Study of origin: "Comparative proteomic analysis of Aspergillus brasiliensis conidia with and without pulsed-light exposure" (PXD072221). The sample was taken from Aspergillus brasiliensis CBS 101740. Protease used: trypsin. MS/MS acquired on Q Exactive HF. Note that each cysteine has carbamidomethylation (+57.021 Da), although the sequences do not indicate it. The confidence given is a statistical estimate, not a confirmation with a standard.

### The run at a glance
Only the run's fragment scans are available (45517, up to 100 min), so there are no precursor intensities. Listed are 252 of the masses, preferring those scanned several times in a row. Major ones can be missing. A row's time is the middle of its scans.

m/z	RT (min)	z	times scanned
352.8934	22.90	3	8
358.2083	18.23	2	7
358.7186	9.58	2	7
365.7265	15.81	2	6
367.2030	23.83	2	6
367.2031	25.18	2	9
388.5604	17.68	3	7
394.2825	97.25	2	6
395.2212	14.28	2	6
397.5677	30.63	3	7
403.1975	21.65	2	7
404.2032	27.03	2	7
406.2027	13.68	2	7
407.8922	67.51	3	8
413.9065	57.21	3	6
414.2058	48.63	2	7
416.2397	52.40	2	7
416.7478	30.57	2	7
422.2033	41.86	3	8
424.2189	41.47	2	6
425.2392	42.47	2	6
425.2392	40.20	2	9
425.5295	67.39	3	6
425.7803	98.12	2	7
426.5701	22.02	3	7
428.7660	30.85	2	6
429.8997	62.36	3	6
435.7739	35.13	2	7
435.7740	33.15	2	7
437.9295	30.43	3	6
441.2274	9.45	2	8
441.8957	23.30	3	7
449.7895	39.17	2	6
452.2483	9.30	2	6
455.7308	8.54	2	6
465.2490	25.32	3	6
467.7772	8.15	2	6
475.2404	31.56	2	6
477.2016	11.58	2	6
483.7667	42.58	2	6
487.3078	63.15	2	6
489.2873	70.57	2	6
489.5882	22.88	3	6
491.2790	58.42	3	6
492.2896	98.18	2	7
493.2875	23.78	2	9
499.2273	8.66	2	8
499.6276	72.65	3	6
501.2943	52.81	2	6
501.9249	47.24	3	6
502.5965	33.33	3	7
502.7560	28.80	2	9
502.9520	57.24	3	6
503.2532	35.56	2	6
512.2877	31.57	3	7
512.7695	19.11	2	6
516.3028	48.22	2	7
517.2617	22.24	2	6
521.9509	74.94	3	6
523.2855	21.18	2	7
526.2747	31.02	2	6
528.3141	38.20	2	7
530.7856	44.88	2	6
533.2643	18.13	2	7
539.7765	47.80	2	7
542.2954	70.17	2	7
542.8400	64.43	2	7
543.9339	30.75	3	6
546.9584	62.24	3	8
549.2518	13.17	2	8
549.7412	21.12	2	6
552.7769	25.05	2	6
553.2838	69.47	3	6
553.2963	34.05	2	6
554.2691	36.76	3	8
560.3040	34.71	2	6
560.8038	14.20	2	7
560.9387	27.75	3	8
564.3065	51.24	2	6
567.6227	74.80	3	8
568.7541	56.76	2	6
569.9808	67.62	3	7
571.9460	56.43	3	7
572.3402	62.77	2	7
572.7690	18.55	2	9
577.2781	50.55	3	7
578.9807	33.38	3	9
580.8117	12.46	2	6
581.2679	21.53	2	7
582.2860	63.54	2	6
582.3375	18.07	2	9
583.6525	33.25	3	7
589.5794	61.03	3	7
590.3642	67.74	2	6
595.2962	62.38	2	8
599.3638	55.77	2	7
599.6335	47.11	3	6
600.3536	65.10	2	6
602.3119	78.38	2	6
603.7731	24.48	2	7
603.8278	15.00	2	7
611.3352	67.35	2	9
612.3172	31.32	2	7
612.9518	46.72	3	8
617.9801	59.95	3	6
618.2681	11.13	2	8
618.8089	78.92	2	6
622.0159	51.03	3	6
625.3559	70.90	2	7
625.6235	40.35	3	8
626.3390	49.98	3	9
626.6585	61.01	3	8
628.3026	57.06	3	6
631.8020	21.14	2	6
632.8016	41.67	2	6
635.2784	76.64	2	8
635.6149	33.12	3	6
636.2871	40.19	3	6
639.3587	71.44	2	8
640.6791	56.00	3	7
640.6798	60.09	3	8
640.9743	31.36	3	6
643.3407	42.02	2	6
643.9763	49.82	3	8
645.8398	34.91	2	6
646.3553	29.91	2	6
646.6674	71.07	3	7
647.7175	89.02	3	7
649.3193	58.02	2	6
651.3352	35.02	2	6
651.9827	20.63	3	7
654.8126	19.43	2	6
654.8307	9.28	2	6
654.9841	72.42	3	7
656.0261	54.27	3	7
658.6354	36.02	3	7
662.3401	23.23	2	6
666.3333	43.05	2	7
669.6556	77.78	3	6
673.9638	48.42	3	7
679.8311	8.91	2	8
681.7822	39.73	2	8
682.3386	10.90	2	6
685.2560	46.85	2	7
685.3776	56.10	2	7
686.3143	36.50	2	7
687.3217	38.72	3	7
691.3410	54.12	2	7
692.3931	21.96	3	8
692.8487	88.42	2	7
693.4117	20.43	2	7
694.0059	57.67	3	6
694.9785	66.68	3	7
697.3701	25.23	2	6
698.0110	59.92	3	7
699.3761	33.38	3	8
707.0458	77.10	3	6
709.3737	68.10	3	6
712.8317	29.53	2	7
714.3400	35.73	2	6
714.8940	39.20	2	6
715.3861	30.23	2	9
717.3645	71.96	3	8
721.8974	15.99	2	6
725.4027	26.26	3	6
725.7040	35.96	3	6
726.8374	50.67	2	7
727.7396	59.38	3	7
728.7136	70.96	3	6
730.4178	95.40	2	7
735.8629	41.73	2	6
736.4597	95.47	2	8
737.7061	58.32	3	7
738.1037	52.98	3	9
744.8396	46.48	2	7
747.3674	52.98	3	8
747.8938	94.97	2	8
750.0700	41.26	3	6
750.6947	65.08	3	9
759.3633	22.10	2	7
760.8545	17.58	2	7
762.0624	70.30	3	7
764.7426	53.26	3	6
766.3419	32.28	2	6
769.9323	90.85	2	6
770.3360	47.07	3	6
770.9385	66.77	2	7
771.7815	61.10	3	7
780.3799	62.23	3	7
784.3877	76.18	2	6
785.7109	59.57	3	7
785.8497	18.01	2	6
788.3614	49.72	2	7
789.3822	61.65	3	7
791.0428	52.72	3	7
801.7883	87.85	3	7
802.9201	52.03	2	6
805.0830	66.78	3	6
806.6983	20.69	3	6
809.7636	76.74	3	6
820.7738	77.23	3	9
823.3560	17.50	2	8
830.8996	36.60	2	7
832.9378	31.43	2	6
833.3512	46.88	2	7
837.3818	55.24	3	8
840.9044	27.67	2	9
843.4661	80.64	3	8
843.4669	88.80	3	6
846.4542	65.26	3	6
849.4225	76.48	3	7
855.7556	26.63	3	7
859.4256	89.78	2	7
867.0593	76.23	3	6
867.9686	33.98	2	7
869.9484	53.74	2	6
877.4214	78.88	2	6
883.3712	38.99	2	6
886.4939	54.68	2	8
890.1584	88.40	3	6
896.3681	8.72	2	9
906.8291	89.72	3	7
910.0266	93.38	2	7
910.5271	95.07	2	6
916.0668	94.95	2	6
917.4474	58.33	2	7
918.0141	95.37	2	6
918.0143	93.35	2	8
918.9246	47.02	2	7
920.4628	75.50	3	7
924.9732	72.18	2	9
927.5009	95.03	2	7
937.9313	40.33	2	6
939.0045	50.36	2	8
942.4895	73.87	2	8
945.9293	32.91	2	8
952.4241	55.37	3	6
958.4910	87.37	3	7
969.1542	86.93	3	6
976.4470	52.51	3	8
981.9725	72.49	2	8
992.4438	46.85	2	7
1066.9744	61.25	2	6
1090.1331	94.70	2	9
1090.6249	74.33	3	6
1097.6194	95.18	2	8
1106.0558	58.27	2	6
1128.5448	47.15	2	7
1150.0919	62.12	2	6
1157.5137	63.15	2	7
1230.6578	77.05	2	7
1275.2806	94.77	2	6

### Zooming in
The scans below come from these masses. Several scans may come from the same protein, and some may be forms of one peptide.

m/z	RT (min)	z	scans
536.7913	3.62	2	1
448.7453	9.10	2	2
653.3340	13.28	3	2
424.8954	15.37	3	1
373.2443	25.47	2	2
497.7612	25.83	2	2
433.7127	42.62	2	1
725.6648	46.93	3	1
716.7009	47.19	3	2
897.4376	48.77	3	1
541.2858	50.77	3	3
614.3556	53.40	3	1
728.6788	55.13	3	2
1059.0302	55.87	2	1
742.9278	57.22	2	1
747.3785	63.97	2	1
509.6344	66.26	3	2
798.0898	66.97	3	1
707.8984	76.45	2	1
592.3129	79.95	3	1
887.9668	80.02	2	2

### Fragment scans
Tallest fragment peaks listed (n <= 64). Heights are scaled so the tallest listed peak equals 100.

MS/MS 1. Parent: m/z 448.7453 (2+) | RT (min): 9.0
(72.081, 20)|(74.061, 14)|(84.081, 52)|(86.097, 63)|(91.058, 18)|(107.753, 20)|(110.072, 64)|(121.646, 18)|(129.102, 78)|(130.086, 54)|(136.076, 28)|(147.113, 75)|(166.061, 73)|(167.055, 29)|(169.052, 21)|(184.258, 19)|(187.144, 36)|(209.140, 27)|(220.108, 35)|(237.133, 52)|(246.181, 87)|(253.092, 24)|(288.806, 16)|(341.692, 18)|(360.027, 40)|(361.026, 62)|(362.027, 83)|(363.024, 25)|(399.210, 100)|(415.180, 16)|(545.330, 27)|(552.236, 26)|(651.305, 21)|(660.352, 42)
Fragment ions: 147.11 y1 +K; 246.18 y2 +V; 545.33 y5 +GLE; 660.35 y6 +D; 399.21 y7++ +H; 237.13 b2 +VH; 651.31 b6; 129.10 y1-H2O; 130.09 y1-NH3; 209.14 a2; 253.09 HD internal; 415.18 DGLE internal; 72.08 immonium V; 84.08 immonium K-NH3; 86.10 immonium L/I; 110.07 immonium H
Ranking:
1. VHDGLEVK 99%
From: Pyruvate carboxylase (ASPBRDRAFT_127560, A0A1L9UI34)

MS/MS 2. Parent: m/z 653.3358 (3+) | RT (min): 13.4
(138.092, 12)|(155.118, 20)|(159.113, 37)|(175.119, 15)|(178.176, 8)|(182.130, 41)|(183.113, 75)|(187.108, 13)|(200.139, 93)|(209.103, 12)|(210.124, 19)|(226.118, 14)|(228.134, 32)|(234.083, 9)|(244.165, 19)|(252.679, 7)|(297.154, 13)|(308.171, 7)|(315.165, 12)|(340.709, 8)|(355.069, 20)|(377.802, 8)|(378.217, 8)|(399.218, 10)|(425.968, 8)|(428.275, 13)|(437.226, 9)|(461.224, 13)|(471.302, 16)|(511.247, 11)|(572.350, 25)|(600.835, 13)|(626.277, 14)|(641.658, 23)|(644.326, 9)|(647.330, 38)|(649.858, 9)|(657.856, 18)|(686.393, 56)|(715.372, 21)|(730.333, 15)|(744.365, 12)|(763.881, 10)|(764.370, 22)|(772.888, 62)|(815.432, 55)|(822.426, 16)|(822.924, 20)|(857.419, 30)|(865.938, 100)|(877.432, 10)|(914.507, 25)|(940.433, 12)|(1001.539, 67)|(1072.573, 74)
Fragment ions: 244.17 y2 +PK; 471.30 y4 +AR; 572.35 y5 +T; 686.39 y6 +N; 815.43 y7 +E; 914.51 y8 +V; 1001.54 y9 +S; 1072.57 y10 +A; 600.84 y11++ +K; 657.86 y12++ +N; 715.37 y13++ +D; 772.89 y14++ +D; 822.43 y15++ +V; 865.94 y16++ +S; 228.13 b2 +QV; 315.17 b3 +S; 744.37 b14++; 399.22 y7-H2O++; 763.88 y14-H2O++; 764.37 y14-NH3++; 857.42 y16-NH3++; 210.12 b2-H2O; 297.15 b3-H2O; 511.25 b5-H2O; 626.28 b6-H2O; 940.43 b9-NH3; 200.14 a2; 647.33 precursor-H2O+++; 159.11 VS-CO internal; 187.11 VS internal; 822.92 y15++ iso1
Ranking:
1. QVSVDDNKASVENTARPK 99%
From: Pyruvate carboxylase (ASPBRDRAFT_127560, A0A1L9UI34)

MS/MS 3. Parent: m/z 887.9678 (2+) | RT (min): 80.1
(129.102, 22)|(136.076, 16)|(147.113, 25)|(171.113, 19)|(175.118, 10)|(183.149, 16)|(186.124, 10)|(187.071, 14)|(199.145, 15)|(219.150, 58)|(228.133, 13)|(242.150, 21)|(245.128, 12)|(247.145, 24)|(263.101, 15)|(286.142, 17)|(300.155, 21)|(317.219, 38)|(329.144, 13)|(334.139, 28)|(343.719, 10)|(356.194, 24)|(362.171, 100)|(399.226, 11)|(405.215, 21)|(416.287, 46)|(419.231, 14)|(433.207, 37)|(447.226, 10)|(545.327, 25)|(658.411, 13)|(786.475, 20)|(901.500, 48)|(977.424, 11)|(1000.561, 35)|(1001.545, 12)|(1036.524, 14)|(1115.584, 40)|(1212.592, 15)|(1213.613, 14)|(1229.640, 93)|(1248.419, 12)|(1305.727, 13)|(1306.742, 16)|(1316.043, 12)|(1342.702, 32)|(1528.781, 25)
Fragment ions: 147.11 y1 +K; 317.22 y3 +GI; 416.29 y4 +V; 545.33 y5 +E; 658.41 y6 +L; 786.48 y7 +Q; 901.50 y8 +D; 1000.56 y9 +V; 1115.58 y10 +D; 1229.64 y11 +N; 1342.70 y12 +L; 1528.78 y14 +DA; 247.15 b2 +VF; 362.17 b3 +D; 433.21 b4 +A; 129.10 y1-H2O; 1212.59 b11-H2O; 219.15 a2; 405.22 a4; 171.11 GI internal; 187.07 DA internal; 228.13 LN internal; 242.15 QL internal; 263.10 FD internal; 300.16 DAL internal; 329.14 NDV internal; 334.14 FDA internal; 399.23 LEVG internal; 447.23 FDAL internal
Ranking:
1. VFDALNDVDQLEVGIK 99%
From: Pyruvate carboxylase (ASPBRDRAFT_127560, A0A1L9UI34)

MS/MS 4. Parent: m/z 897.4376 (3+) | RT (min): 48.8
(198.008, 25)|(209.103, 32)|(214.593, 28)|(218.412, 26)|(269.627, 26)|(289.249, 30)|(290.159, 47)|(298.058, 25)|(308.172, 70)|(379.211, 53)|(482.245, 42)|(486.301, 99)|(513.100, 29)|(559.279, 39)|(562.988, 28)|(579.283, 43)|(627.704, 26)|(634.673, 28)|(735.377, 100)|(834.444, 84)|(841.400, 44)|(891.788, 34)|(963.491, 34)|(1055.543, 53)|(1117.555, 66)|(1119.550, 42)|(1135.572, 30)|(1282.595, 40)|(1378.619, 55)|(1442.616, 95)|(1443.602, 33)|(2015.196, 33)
Fragment ions: 486.30 y4; 1119.55 y10; 1282.60 y11 +Y; 1442.62 y12 +C; 308.17 b3 +AVH; 379.21 b4 +A; 579.28 b6 +AE; 735.38 b8 +GV; 834.44 b9 +V; 963.49 b10 +E; 482.25 b10++; 1135.57 b12 +AT; 1055.54 y10-CH4SO; 290.16 b3-H2O; 1117.56 b12-H2O; 559.28 b12-H2O++; 209.10 HA internal
Ranking:
1. AVHAAEGVVEATICYSGDM(+15.99)LNPNKK 90%
From: Pyruvate carboxylase (ASPBRDRAFT_127560, A0A1L9UI34)

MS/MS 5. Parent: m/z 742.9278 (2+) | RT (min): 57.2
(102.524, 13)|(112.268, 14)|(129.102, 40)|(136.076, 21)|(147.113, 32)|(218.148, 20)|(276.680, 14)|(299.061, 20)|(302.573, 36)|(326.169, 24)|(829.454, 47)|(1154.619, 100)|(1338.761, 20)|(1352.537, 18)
Fragment ions: 147.11 y1 +K; 218.15 y2 +A; 829.45 b7; 1154.62 b10 +PLD; 129.10 y1-H2O; 326.17 PLD internal; 136.08 immonium Y
Ranking:
1. RPGLYLEPLDLAK 90%
From: Pyruvate carboxylase (ASPBRDRAFT_127560, A0A1L9UI34)

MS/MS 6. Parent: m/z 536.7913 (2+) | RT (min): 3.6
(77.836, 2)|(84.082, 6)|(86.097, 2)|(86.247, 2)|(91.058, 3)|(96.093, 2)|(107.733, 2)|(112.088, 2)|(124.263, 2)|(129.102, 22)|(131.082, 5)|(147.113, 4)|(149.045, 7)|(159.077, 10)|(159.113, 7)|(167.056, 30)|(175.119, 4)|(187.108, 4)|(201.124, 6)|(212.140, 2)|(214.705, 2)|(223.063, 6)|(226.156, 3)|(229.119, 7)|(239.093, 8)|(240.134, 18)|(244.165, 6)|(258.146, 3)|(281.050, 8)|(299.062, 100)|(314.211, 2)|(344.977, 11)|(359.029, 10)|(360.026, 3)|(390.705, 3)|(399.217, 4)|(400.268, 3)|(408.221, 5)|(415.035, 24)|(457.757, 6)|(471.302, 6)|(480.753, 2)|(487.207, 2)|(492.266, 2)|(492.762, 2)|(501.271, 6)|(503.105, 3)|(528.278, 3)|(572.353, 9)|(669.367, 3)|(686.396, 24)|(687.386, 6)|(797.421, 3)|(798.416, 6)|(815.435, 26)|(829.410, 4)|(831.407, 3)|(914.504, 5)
Relative to scan 2, the neutral mass is about 885.42 Da lighter. Shared peaks include that scan's y2, y4, y5, y6, y7 and y8.
Fragment ions: 147.11 y1 +K; 244.17 y2 +P; 400.27 y3 +R; 471.30 y4 +A; 572.35 y5 +T; 686.40 y6 +N; 815.44 y7 +E; 408.22 y7++; 914.50 y8 +V; 457.76 y8++; 501.27 y9++ +S; 159.08 b2 +AS; 258.15 b3 +V; 829.41 b8; 129.10 y1-H2O; 226.16 y2-H2O; 669.37 y6-NH3; 797.42 y7-H2O; 798.42 y7-NH3; 399.22 y7-H2O++; 492.27 y9-H2O++; 492.76 y9-NH3++; 240.13 b3-H2O; 131.08 a2; 528.28 precursor-NH3++; 84.08 immonium K-NH3; 112.09 immonium R-NH3
Ranking:
1. ASVENTARPK 99%
From: Pyruvate carboxylase (ASPBRDRAFT_127560, A0A1L9UI34)

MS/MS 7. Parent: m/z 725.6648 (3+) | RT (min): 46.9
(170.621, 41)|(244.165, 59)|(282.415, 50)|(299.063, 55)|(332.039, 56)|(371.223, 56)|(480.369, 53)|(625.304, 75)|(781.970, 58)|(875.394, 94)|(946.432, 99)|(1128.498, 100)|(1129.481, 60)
Fragment ions: 244.17 y2 +PK; 625.30 y5 +AM(+15.99)Y; 875.39 y7 +SY; 946.43 y8 +A; 1128.50 b10
Ranking:
1. EKYGAATEYDVASYAM(+15.99)YPK at M+2 90%
From: Pyruvate carboxylase (ASPBRDRAFT_127560, A0A1L9UI34)

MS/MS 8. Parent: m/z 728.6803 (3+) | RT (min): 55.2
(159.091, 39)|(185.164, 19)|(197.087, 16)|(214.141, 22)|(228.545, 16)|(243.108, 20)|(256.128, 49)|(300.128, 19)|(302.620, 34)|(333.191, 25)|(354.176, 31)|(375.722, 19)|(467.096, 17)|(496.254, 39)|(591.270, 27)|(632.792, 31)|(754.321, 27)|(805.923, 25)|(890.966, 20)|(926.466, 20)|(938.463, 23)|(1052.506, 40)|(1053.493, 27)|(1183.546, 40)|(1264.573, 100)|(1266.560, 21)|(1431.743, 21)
Fragment ions: 591.27 y4; 754.32 y5 +Y; 938.46 y7 +AI; 1052.51 y8 +N; 1264.57 y10 +PD; 632.79 y10++; 243.11 b3 +GAN; 300.13 b4 +G
Ranking:
1. GANGVAYSSLPDNAIYHFCK 90%
From: Pyruvate carboxylase (ASPBRDRAFT_127560, A0A1L9UI34)

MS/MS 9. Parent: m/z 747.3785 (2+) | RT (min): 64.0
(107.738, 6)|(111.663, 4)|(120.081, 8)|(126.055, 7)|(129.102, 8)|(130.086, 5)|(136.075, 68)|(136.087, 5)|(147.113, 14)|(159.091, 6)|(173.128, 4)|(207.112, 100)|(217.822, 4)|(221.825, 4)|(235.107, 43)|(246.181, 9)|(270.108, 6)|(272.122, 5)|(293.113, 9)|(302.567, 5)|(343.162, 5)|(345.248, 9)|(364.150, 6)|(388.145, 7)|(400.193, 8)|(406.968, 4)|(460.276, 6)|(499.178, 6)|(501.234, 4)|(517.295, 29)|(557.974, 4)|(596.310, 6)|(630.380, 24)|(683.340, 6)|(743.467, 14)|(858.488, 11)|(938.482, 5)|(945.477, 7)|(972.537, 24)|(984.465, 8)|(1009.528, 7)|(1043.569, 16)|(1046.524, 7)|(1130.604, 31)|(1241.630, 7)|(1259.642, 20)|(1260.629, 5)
Fragment ions: 147.11 y1 +K; 246.18 y2 +V; 345.25 y3 +V; 460.28 y4 +D; 517.30 y5 +G; 630.38 y6 +L; 743.47 y7 +L; 858.49 y8 +D; 972.54 y9 +N; 1043.57 y10 +A; 1130.60 y11 +S; 1259.64 y12 +E; 235.11 b2 +AY; 364.15 b3 +E; 129.10 y1-H2O; 130.09 y1-NH3; 1241.63 y12-H2O; 207.11 a2; 272.12 GDV internal; 293.11 YE internal; 343.16 NDL internal; 388.15 SAND internal; 136.08 immonium Y
Ranking:
1. AYESANDLLGDVVK 99%
From: Pyruvate carboxylase (ASPBRDRAFT_127560, A0A1L9UI34)

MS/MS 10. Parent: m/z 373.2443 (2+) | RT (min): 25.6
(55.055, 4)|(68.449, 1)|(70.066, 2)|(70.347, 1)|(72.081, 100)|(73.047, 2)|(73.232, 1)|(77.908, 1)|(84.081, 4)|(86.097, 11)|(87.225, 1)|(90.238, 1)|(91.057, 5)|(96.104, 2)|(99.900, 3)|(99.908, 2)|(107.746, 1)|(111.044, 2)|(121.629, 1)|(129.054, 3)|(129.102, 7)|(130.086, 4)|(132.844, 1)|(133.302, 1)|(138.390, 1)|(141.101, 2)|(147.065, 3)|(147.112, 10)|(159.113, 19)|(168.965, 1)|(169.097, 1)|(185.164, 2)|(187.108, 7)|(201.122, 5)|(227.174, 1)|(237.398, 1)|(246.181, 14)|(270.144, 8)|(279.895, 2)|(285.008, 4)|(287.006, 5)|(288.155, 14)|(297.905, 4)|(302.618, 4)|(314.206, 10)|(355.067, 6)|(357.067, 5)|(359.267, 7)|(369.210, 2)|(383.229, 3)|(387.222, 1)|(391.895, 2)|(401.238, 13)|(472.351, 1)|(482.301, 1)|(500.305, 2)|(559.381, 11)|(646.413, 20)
Fragment ions: 147.11 y1 +K; 246.18 y2 +V; 359.27 y3 +L; 472.35 y4 +L; 559.38 y5 +S; 646.41 y6 +S; 187.11 b2 +VS; 387.22 b4 +SL; 500.31 b5 +L; 129.10 y1-H2O; 130.09 y1-NH3; 169.10 b2-H2O; 369.21 b4-H2O; 482.30 b5-H2O; 159.11 a2; 201.12 SL internal; 227.17 LL internal; 270.14 SSL-H2O internal; 288.16 SSL internal; 314.21 SLL internal; 401.24 SSLL internal; 72.08 immonium V; 84.08 immonium K-NH3; 86.10 immonium L/I
Ranking:
1. VSSLLVK 99%
From: Pyruvate carboxylase (ASPBRDRAFT_127560, A0A1L9UI34)

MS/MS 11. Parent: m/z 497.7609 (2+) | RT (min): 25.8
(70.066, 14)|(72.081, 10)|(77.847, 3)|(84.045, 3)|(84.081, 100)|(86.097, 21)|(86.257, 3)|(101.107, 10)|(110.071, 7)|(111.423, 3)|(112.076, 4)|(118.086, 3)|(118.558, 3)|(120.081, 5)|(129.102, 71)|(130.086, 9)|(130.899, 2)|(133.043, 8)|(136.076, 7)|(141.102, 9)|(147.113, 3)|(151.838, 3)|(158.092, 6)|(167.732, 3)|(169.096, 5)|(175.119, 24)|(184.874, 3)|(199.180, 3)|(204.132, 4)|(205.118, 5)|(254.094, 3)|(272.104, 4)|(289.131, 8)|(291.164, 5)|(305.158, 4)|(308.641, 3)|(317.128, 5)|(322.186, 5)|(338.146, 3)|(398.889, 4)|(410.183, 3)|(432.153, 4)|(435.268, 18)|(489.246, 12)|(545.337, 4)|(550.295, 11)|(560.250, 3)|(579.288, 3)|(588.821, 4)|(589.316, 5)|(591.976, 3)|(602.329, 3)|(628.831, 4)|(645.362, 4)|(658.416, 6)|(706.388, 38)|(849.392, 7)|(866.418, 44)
Fragment ions: 175.12 y1 +R; 322.19 y2 +F; 435.27 y3 +I; 550.30 y4 +D; 706.39 y6 +GV; 866.42 y7 +C; 289.13 b2 +KC; 560.25 b5 +GVD; 158.09 y1-NH3; 305.16 y2-NH3; 849.39 y7-NH3; 272.10 b2-NH3; 101.11 a1; 489.25 precursor-NH3++; 317.13 CGV internal; 432.15 CGVD internal; 72.08 immonium V; 84.08 immonium K-NH3; 86.10 immonium L/I; 120.08 immonium F; 133.04 immonium C(cam)
Ranking:
1. KCGVDIFR 99%
From: Pyruvate carboxylase (ASPBRDRAFT_127560, A0A1L9UI34)

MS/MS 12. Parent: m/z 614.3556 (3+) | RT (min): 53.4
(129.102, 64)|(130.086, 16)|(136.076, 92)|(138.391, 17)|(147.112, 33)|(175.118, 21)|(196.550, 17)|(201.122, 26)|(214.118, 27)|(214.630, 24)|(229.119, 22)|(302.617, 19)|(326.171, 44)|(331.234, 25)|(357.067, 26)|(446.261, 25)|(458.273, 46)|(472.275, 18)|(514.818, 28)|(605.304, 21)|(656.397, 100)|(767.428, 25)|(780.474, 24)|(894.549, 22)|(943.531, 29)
Fragment ions: 147.11 y1 +K; 331.23 y3 +LA; 446.26 y4 +D; 656.40 y6 +PL; 229.12 b2 +LD; 780.47 b7; 943.53 b8 +Y; 472.28 b8++; 129.10 y1-H2O; 130.09 y1-NH3; 214.63 y4-H2O++; 767.43 y7-H2O; 201.12 a2; 326.17 PLD internal; 136.08 immonium Y
Ranking:
1. LDKRPGLYLEPLDLAK 90%
From: Pyruvate carboxylase (ASPBRDRAFT_127560, A0A1L9UI34)

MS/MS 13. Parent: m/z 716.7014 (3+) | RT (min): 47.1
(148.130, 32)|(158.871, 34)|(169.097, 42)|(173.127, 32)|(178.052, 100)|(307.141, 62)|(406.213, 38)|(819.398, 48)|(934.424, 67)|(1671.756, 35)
Fragment ions: 307.14 y2 +CK; 406.21 y3 +V; 819.40 y7; 934.42 y8 +D; 169.10 b2-H2O
Ranking:
1. VSSLLVKEGDSVDGQDLVCK 60%
From: Pyruvate carboxylase (ASPBRDRAFT_127560, A0A1L9UI34), if the peptide is right

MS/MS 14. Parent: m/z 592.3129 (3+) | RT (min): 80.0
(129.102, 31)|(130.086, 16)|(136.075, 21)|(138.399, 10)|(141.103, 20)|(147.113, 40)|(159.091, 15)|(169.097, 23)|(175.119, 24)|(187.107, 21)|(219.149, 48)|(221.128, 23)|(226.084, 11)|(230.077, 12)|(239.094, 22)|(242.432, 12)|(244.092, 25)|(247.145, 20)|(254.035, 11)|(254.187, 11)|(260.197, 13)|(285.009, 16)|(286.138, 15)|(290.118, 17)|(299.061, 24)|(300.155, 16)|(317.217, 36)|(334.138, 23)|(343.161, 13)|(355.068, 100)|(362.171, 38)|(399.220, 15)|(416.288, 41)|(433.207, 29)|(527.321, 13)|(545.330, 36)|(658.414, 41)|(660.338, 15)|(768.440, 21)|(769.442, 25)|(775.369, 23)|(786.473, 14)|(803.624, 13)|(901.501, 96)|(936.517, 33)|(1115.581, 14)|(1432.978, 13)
The same neutral mass as scan 3, at another charge and at about the same time. Shared peaks include that scan's b4, y1, y3, y4, y5, y6, y7 and y8.
Fragment ions: 147.11 y1 +K; 260.20 y2 +I; 317.22 y3 +G; 416.29 y4 +V; 545.33 y5 +E; 658.41 y6 +L; 786.47 y7 +Q; 901.50 y8 +D; 247.15 b2 +VF; 362.17 b3 +D; 433.21 b4 +A; 660.34 b6 +LN; 775.37 b7 +D; 129.10 y1-H2O; 130.09 y1-NH3; 527.32 y5-H2O; 769.44 y7-NH3; 219.15 a2; 230.08 ND internal; 244.09 DQ internal; 286.14 EVG internal; 300.16 DAL internal; 334.14 FDA internal; 343.16 LND internal
Ranking:
1. VFDALNDVDQLEVGIK 99%
From: Pyruvate carboxylase (ASPBRDRAFT_127560, A0A1L9UI34)

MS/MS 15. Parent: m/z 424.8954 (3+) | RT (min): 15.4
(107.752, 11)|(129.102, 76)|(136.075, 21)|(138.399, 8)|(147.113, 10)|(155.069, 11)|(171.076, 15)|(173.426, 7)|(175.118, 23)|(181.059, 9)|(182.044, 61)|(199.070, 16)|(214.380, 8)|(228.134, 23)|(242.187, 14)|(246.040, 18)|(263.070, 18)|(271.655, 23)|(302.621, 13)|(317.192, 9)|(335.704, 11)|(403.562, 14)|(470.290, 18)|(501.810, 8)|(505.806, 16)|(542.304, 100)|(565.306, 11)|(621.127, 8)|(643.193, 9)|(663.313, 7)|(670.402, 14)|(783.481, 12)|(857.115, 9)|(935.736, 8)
Fragment ions: 175.12 y1 +R; 317.19 y3 +AA; 542.30 y5 +PQ; 271.66 y5++; 670.40 y6 +K; 335.70 y6++; 783.48 y7 +L; 470.29 y9++ +GV; 505.81 y10++ +A; 263.07 b2 +DM(+15.99); 199.07 b2-CH4SO; 403.56 precursor-CH4SO+++; 228.13 AGV internal
Ranking:
1. DM(+15.99)AGVLKPQAAR 99%
From: Pyruvate carboxylase (ASPBRDRAFT_127560, A0A1L9UI34)

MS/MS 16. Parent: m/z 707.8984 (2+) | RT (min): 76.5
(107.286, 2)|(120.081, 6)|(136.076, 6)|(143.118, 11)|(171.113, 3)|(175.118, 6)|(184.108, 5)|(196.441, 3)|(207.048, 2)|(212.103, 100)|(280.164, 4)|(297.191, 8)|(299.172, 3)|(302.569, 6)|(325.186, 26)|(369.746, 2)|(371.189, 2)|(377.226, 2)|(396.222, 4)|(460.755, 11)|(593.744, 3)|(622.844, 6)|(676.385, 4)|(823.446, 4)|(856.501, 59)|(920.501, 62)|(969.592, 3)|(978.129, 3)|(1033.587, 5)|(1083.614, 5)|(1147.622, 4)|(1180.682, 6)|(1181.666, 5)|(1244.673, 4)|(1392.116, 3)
Fragment ions: 175.12 y1 +R; 676.39 y5; 823.45 y6 +F; 920.50 y7 +P; 460.76 y7++; 1033.59 y8 +I; 1147.62 y9 +N; 1244.67 y10 +P; 622.84 y10++; 171.11 b2 +AV; 856.50 y7-CH4SO; 969.59 y8-CH4SO; 1180.68 y10-CH4SO; 143.12 a2; 325.19 PNI internal; 120.08 immonium F
Ranking:
1. AVPNIPFQM(+15.99)LLR 99%
From: Pyruvate carboxylase (ASPBRDRAFT_127560, A0A1L9UI34)

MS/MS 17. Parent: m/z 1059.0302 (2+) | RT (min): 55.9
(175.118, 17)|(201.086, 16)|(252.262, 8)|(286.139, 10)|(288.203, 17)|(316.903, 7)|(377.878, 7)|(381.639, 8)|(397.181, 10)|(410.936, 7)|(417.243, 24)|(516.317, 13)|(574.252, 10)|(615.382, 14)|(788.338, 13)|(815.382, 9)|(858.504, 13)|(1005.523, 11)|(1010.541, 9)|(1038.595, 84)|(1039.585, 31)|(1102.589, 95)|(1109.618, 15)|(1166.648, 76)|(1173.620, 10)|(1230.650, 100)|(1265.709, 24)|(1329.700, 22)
Fragment ions: 175.12 y1 +R; 288.20 y2 +I; 417.24 y3 +E; 516.32 y4 +V; 615.38 y5 +V; 858.50 y8 +SGV; 1005.52 y9 +M(+15.99); 1102.59 y10 +P; 1173.62 y11 +A; 1230.65 y12 +G; 1329.70 y13 +V; 201.09 b2 +AE; 788.34 b8; 1038.60 y10-CH4SO; 1166.65 y12-CH4SO; 1265.71 y13-CH4SO; 286.14 LGD internal
Ranking:
1. AELGDSSQVGAPM(+15.99)SGVVVEIR 99%
From: Pyruvate carboxylase (ASPBRDRAFT_127560, A0A1L9UI34)

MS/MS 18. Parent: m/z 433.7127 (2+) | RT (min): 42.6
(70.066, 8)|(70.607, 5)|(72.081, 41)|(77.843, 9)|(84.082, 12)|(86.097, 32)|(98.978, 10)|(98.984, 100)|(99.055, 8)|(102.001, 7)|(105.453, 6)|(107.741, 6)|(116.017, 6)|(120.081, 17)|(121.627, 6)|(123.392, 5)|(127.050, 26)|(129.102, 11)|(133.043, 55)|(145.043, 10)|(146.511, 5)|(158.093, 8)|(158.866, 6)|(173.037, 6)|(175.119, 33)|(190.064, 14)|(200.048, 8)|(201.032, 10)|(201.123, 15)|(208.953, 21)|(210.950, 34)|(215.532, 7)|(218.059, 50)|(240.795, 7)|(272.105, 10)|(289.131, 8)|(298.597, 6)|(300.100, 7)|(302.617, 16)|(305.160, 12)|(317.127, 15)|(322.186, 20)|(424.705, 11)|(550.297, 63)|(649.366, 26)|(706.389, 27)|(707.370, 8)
Relative to scan 11, the neutral mass is about 128.10 Da lighter. The peaks in common include that scan's y1, y2, y4 and y6.
Fragment ions: 175.12 y1 +R; 322.19 y2 +F; 550.30 y4 +DI; 649.37 y5 +V; 706.39 y6 +G; 218.06 b2 +CG; 317.13 b3 +V; 158.09 y1-NH3; 305.16 y2-NH3; 200.05 b2-H2O; 133.04 a1; 190.06 a2; 289.13 a3; 424.71 precursor-H2O++; 72.08 immonium V; 86.10 immonium L/I; 120.08 immonium F
Ranking:
1. CGVDIFR 99%
From: Pyruvate carboxylase (ASPBRDRAFT_127560, A0A1L9UI34)

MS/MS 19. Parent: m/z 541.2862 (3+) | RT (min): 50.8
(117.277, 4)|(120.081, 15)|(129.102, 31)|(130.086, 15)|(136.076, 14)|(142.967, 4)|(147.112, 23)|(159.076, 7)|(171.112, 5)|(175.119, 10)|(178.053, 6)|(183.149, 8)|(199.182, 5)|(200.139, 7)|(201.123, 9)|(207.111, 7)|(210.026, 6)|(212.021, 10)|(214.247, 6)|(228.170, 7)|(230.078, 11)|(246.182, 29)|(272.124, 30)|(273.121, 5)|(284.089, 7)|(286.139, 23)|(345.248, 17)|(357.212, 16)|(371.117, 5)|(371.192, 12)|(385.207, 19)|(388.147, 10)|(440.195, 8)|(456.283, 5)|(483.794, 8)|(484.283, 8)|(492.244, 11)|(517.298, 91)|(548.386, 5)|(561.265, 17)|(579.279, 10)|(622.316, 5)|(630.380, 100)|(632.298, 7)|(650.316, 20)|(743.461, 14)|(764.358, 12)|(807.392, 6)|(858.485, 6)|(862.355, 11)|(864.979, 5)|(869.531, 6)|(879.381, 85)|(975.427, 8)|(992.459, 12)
Compared with scan 9, this peptide measures about 128.09 Da heavier. Recurring here: scan 9's y1, y2, y3, y5, y6, y7 and y8. Shifted by that mass: scan 9's b3 to 492.24 (b4 here).
Fragment ions: 147.11 y1 +K; 246.18 y2 +V; 345.25 y3 +V; 517.30 y5 +GD; 630.38 y6 +L; 743.46 y7 +L; 858.49 y8 +D; 200.14 b2 +KA; 492.24 b4 +YE; 579.28 b5 +S; 650.32 b6 +A; 764.36 b7 +N; 879.38 b8 +D; 440.20 b8++; 992.46 b9 +L; 129.10 y1-H2O; 130.09 y1-NH3; 228.17 y2-H2O; 561.27 b5-H2O; 632.30 b6-H2O; 862.36 b8-NH3; 975.43 b9-NH3; 622.32 a6; 159.08 SA internal; 171.11 LG internal; 230.08 ND internal; 272.12 GDV internal; 273.12 SAN internal; 286.14 LGD internal; 371.19 GDVV internal; 385.21 LGDV internal; 388.15 SAND internal; 136.08 immonium Y
Ranking:
1. KAYESANDLLGDVVK 99%
From: Pyruvate carboxylase (ASPBRDRAFT_127560, A0A1L9UI34)

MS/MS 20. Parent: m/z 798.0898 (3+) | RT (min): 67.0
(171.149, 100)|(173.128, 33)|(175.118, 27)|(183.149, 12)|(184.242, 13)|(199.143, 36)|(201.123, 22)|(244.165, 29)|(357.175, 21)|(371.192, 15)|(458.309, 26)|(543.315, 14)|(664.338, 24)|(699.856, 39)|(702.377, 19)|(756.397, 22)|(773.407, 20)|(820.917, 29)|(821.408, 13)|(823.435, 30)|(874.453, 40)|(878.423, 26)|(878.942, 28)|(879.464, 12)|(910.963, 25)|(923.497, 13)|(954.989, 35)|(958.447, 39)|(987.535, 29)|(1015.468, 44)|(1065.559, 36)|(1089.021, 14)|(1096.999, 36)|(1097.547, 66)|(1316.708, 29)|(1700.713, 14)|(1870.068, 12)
Fragment ions: 175.12 y1 +R; 458.31 y4 +VIA; 702.38 y6 +ED; 773.41 y7 +A; 874.45 y8 +T; 987.54 y9 +L; 1316.71 y12 +SNK; 954.99 y17++; 1097.55 y20++ +GDL; 199.14 b2 +VV; 371.19 b4 +GD; 756.40 y7-NH3; 910.96 y16-NH3++; 1089.02 y20-NH3++; 1065.56 b20-NH3++; 171.15 a2; 357.18 GDLA internal
Ranking:
1. VVGDLAQFM(+15.99)VSNKLTAEDVIAR 90%
From: Pyruvate carboxylase (ASPBRDRAFT_127560, A0A1L9UI34)

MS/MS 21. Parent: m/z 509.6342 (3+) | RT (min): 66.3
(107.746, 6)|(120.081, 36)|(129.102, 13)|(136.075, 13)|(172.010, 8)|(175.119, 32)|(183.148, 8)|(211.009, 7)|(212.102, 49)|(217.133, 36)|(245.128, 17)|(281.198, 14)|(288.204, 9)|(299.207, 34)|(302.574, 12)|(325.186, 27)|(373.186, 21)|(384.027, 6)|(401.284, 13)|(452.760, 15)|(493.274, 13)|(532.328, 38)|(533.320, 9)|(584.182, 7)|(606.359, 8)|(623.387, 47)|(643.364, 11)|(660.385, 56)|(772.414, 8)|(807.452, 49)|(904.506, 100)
Fragment ions: 175.12 y1 +R; 288.20 y2 +L; 401.28 y3 +L; 532.33 y4 +M; 660.39 y5 +Q; 807.45 y6 +F; 904.51 y7 +P; 452.76 y7++; 299.21 b3 +KAV; 623.39 b6 +PNI; 643.36 y5-NH3; 281.20 b3-H2O; 493.27 b5-NH3; 606.36 b6-NH3; 212.10 PN internal; 217.13 PF-CO internal; 245.13 PF internal; 325.19 PNI internal; 373.19 PFQ internal; 120.08 immonium F
Ranking:
1. KAVPNIPFQMLLR 99%
From: Pyruvate carboxylase (ASPBRDRAFT_127560, A0A1L9UI34)

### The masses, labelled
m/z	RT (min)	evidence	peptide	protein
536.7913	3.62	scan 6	ASVENTARPK	Pyruvate carboxylase (A0A1L9UI34)
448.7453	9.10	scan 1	VHDGLEVK	Pyruvate carboxylase (A0A1L9UI34)
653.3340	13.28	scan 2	QVSVDDNKASVENTARPK	Pyruvate carboxylase (A0A1L9UI34)
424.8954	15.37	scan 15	DM(+15.99)AGVLKPQAAR	Pyruvate carboxylase (A0A1L9UI34)
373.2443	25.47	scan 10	VSSLLVK	Pyruvate carboxylase (A0A1L9UI34)
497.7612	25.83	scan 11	KCGVDIFR	Pyruvate carboxylase (A0A1L9UI34)
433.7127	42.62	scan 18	CGVDIFR	Pyruvate carboxylase (A0A1L9UI34)
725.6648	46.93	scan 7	EKYGAATEYDVASYAM(+15.99)YPK at M+2	Pyruvate carboxylase (A0A1L9UI34)
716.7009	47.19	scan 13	VSSLLVKEGDSVDGQDLVCK (uncertain)	Pyruvate carboxylase (A0A1L9UI34), if the peptide is right
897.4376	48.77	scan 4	AVHAAEGVVEATICYSGDM(+15.99)LNPNKK	Pyruvate carboxylase (A0A1L9UI34)
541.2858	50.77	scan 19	KAYESANDLLGDVVK	Pyruvate carboxylase (A0A1L9UI34)
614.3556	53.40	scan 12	LDKRPGLYLEPLDLAK	Pyruvate carboxylase (A0A1L9UI34)
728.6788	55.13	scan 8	GANGVAYSSLPDNAIYHFCK	Pyruvate carboxylase (A0A1L9UI34)
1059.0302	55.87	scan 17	AELGDSSQVGAPM(+15.99)SGVVVEIR	Pyruvate carboxylase (A0A1L9UI34)
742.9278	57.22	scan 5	RPGLYLEPLDLAK	Pyruvate carboxylase (A0A1L9UI34)
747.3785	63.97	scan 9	AYESANDLLGDVVK	Pyruvate carboxylase (A0A1L9UI34)
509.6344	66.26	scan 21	KAVPNIPFQMLLR	Pyruvate carboxylase (A0A1L9UI34)
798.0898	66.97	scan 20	VVGDLAQFM(+15.99)VSNKLTAEDVIAR	Pyruvate carboxylase (A0A1L9UI34)
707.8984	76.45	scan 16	AVPNIPFQM(+15.99)LLR	Pyruvate carboxylase (A0A1L9UI34)
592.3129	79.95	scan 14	VFDALNDVDQLEVGIK	Pyruvate carboxylase (A0A1L9UI34)
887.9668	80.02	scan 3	VFDALNDVDQLEVGIK	Pyruvate carboxylase (A0A1L9UI34)

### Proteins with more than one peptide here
- Scans 1, 2, 3, 4, 5, 6, 7, 8, 9, 10, 11, 12, 14, 15, 16, 17, 18, 19, 20 and 21: 19 peptides of Pyruvate carboxylase (ASPBRDRAFT_127560, A0A1L9UI34). These scans cover residues 647-679, 683-731, 756-767, 904-918, 925-946, 986-1001, 1008-1026, 1098-1144 and 1169-1175 of its 1192 residues. Scan 13 may belong here too.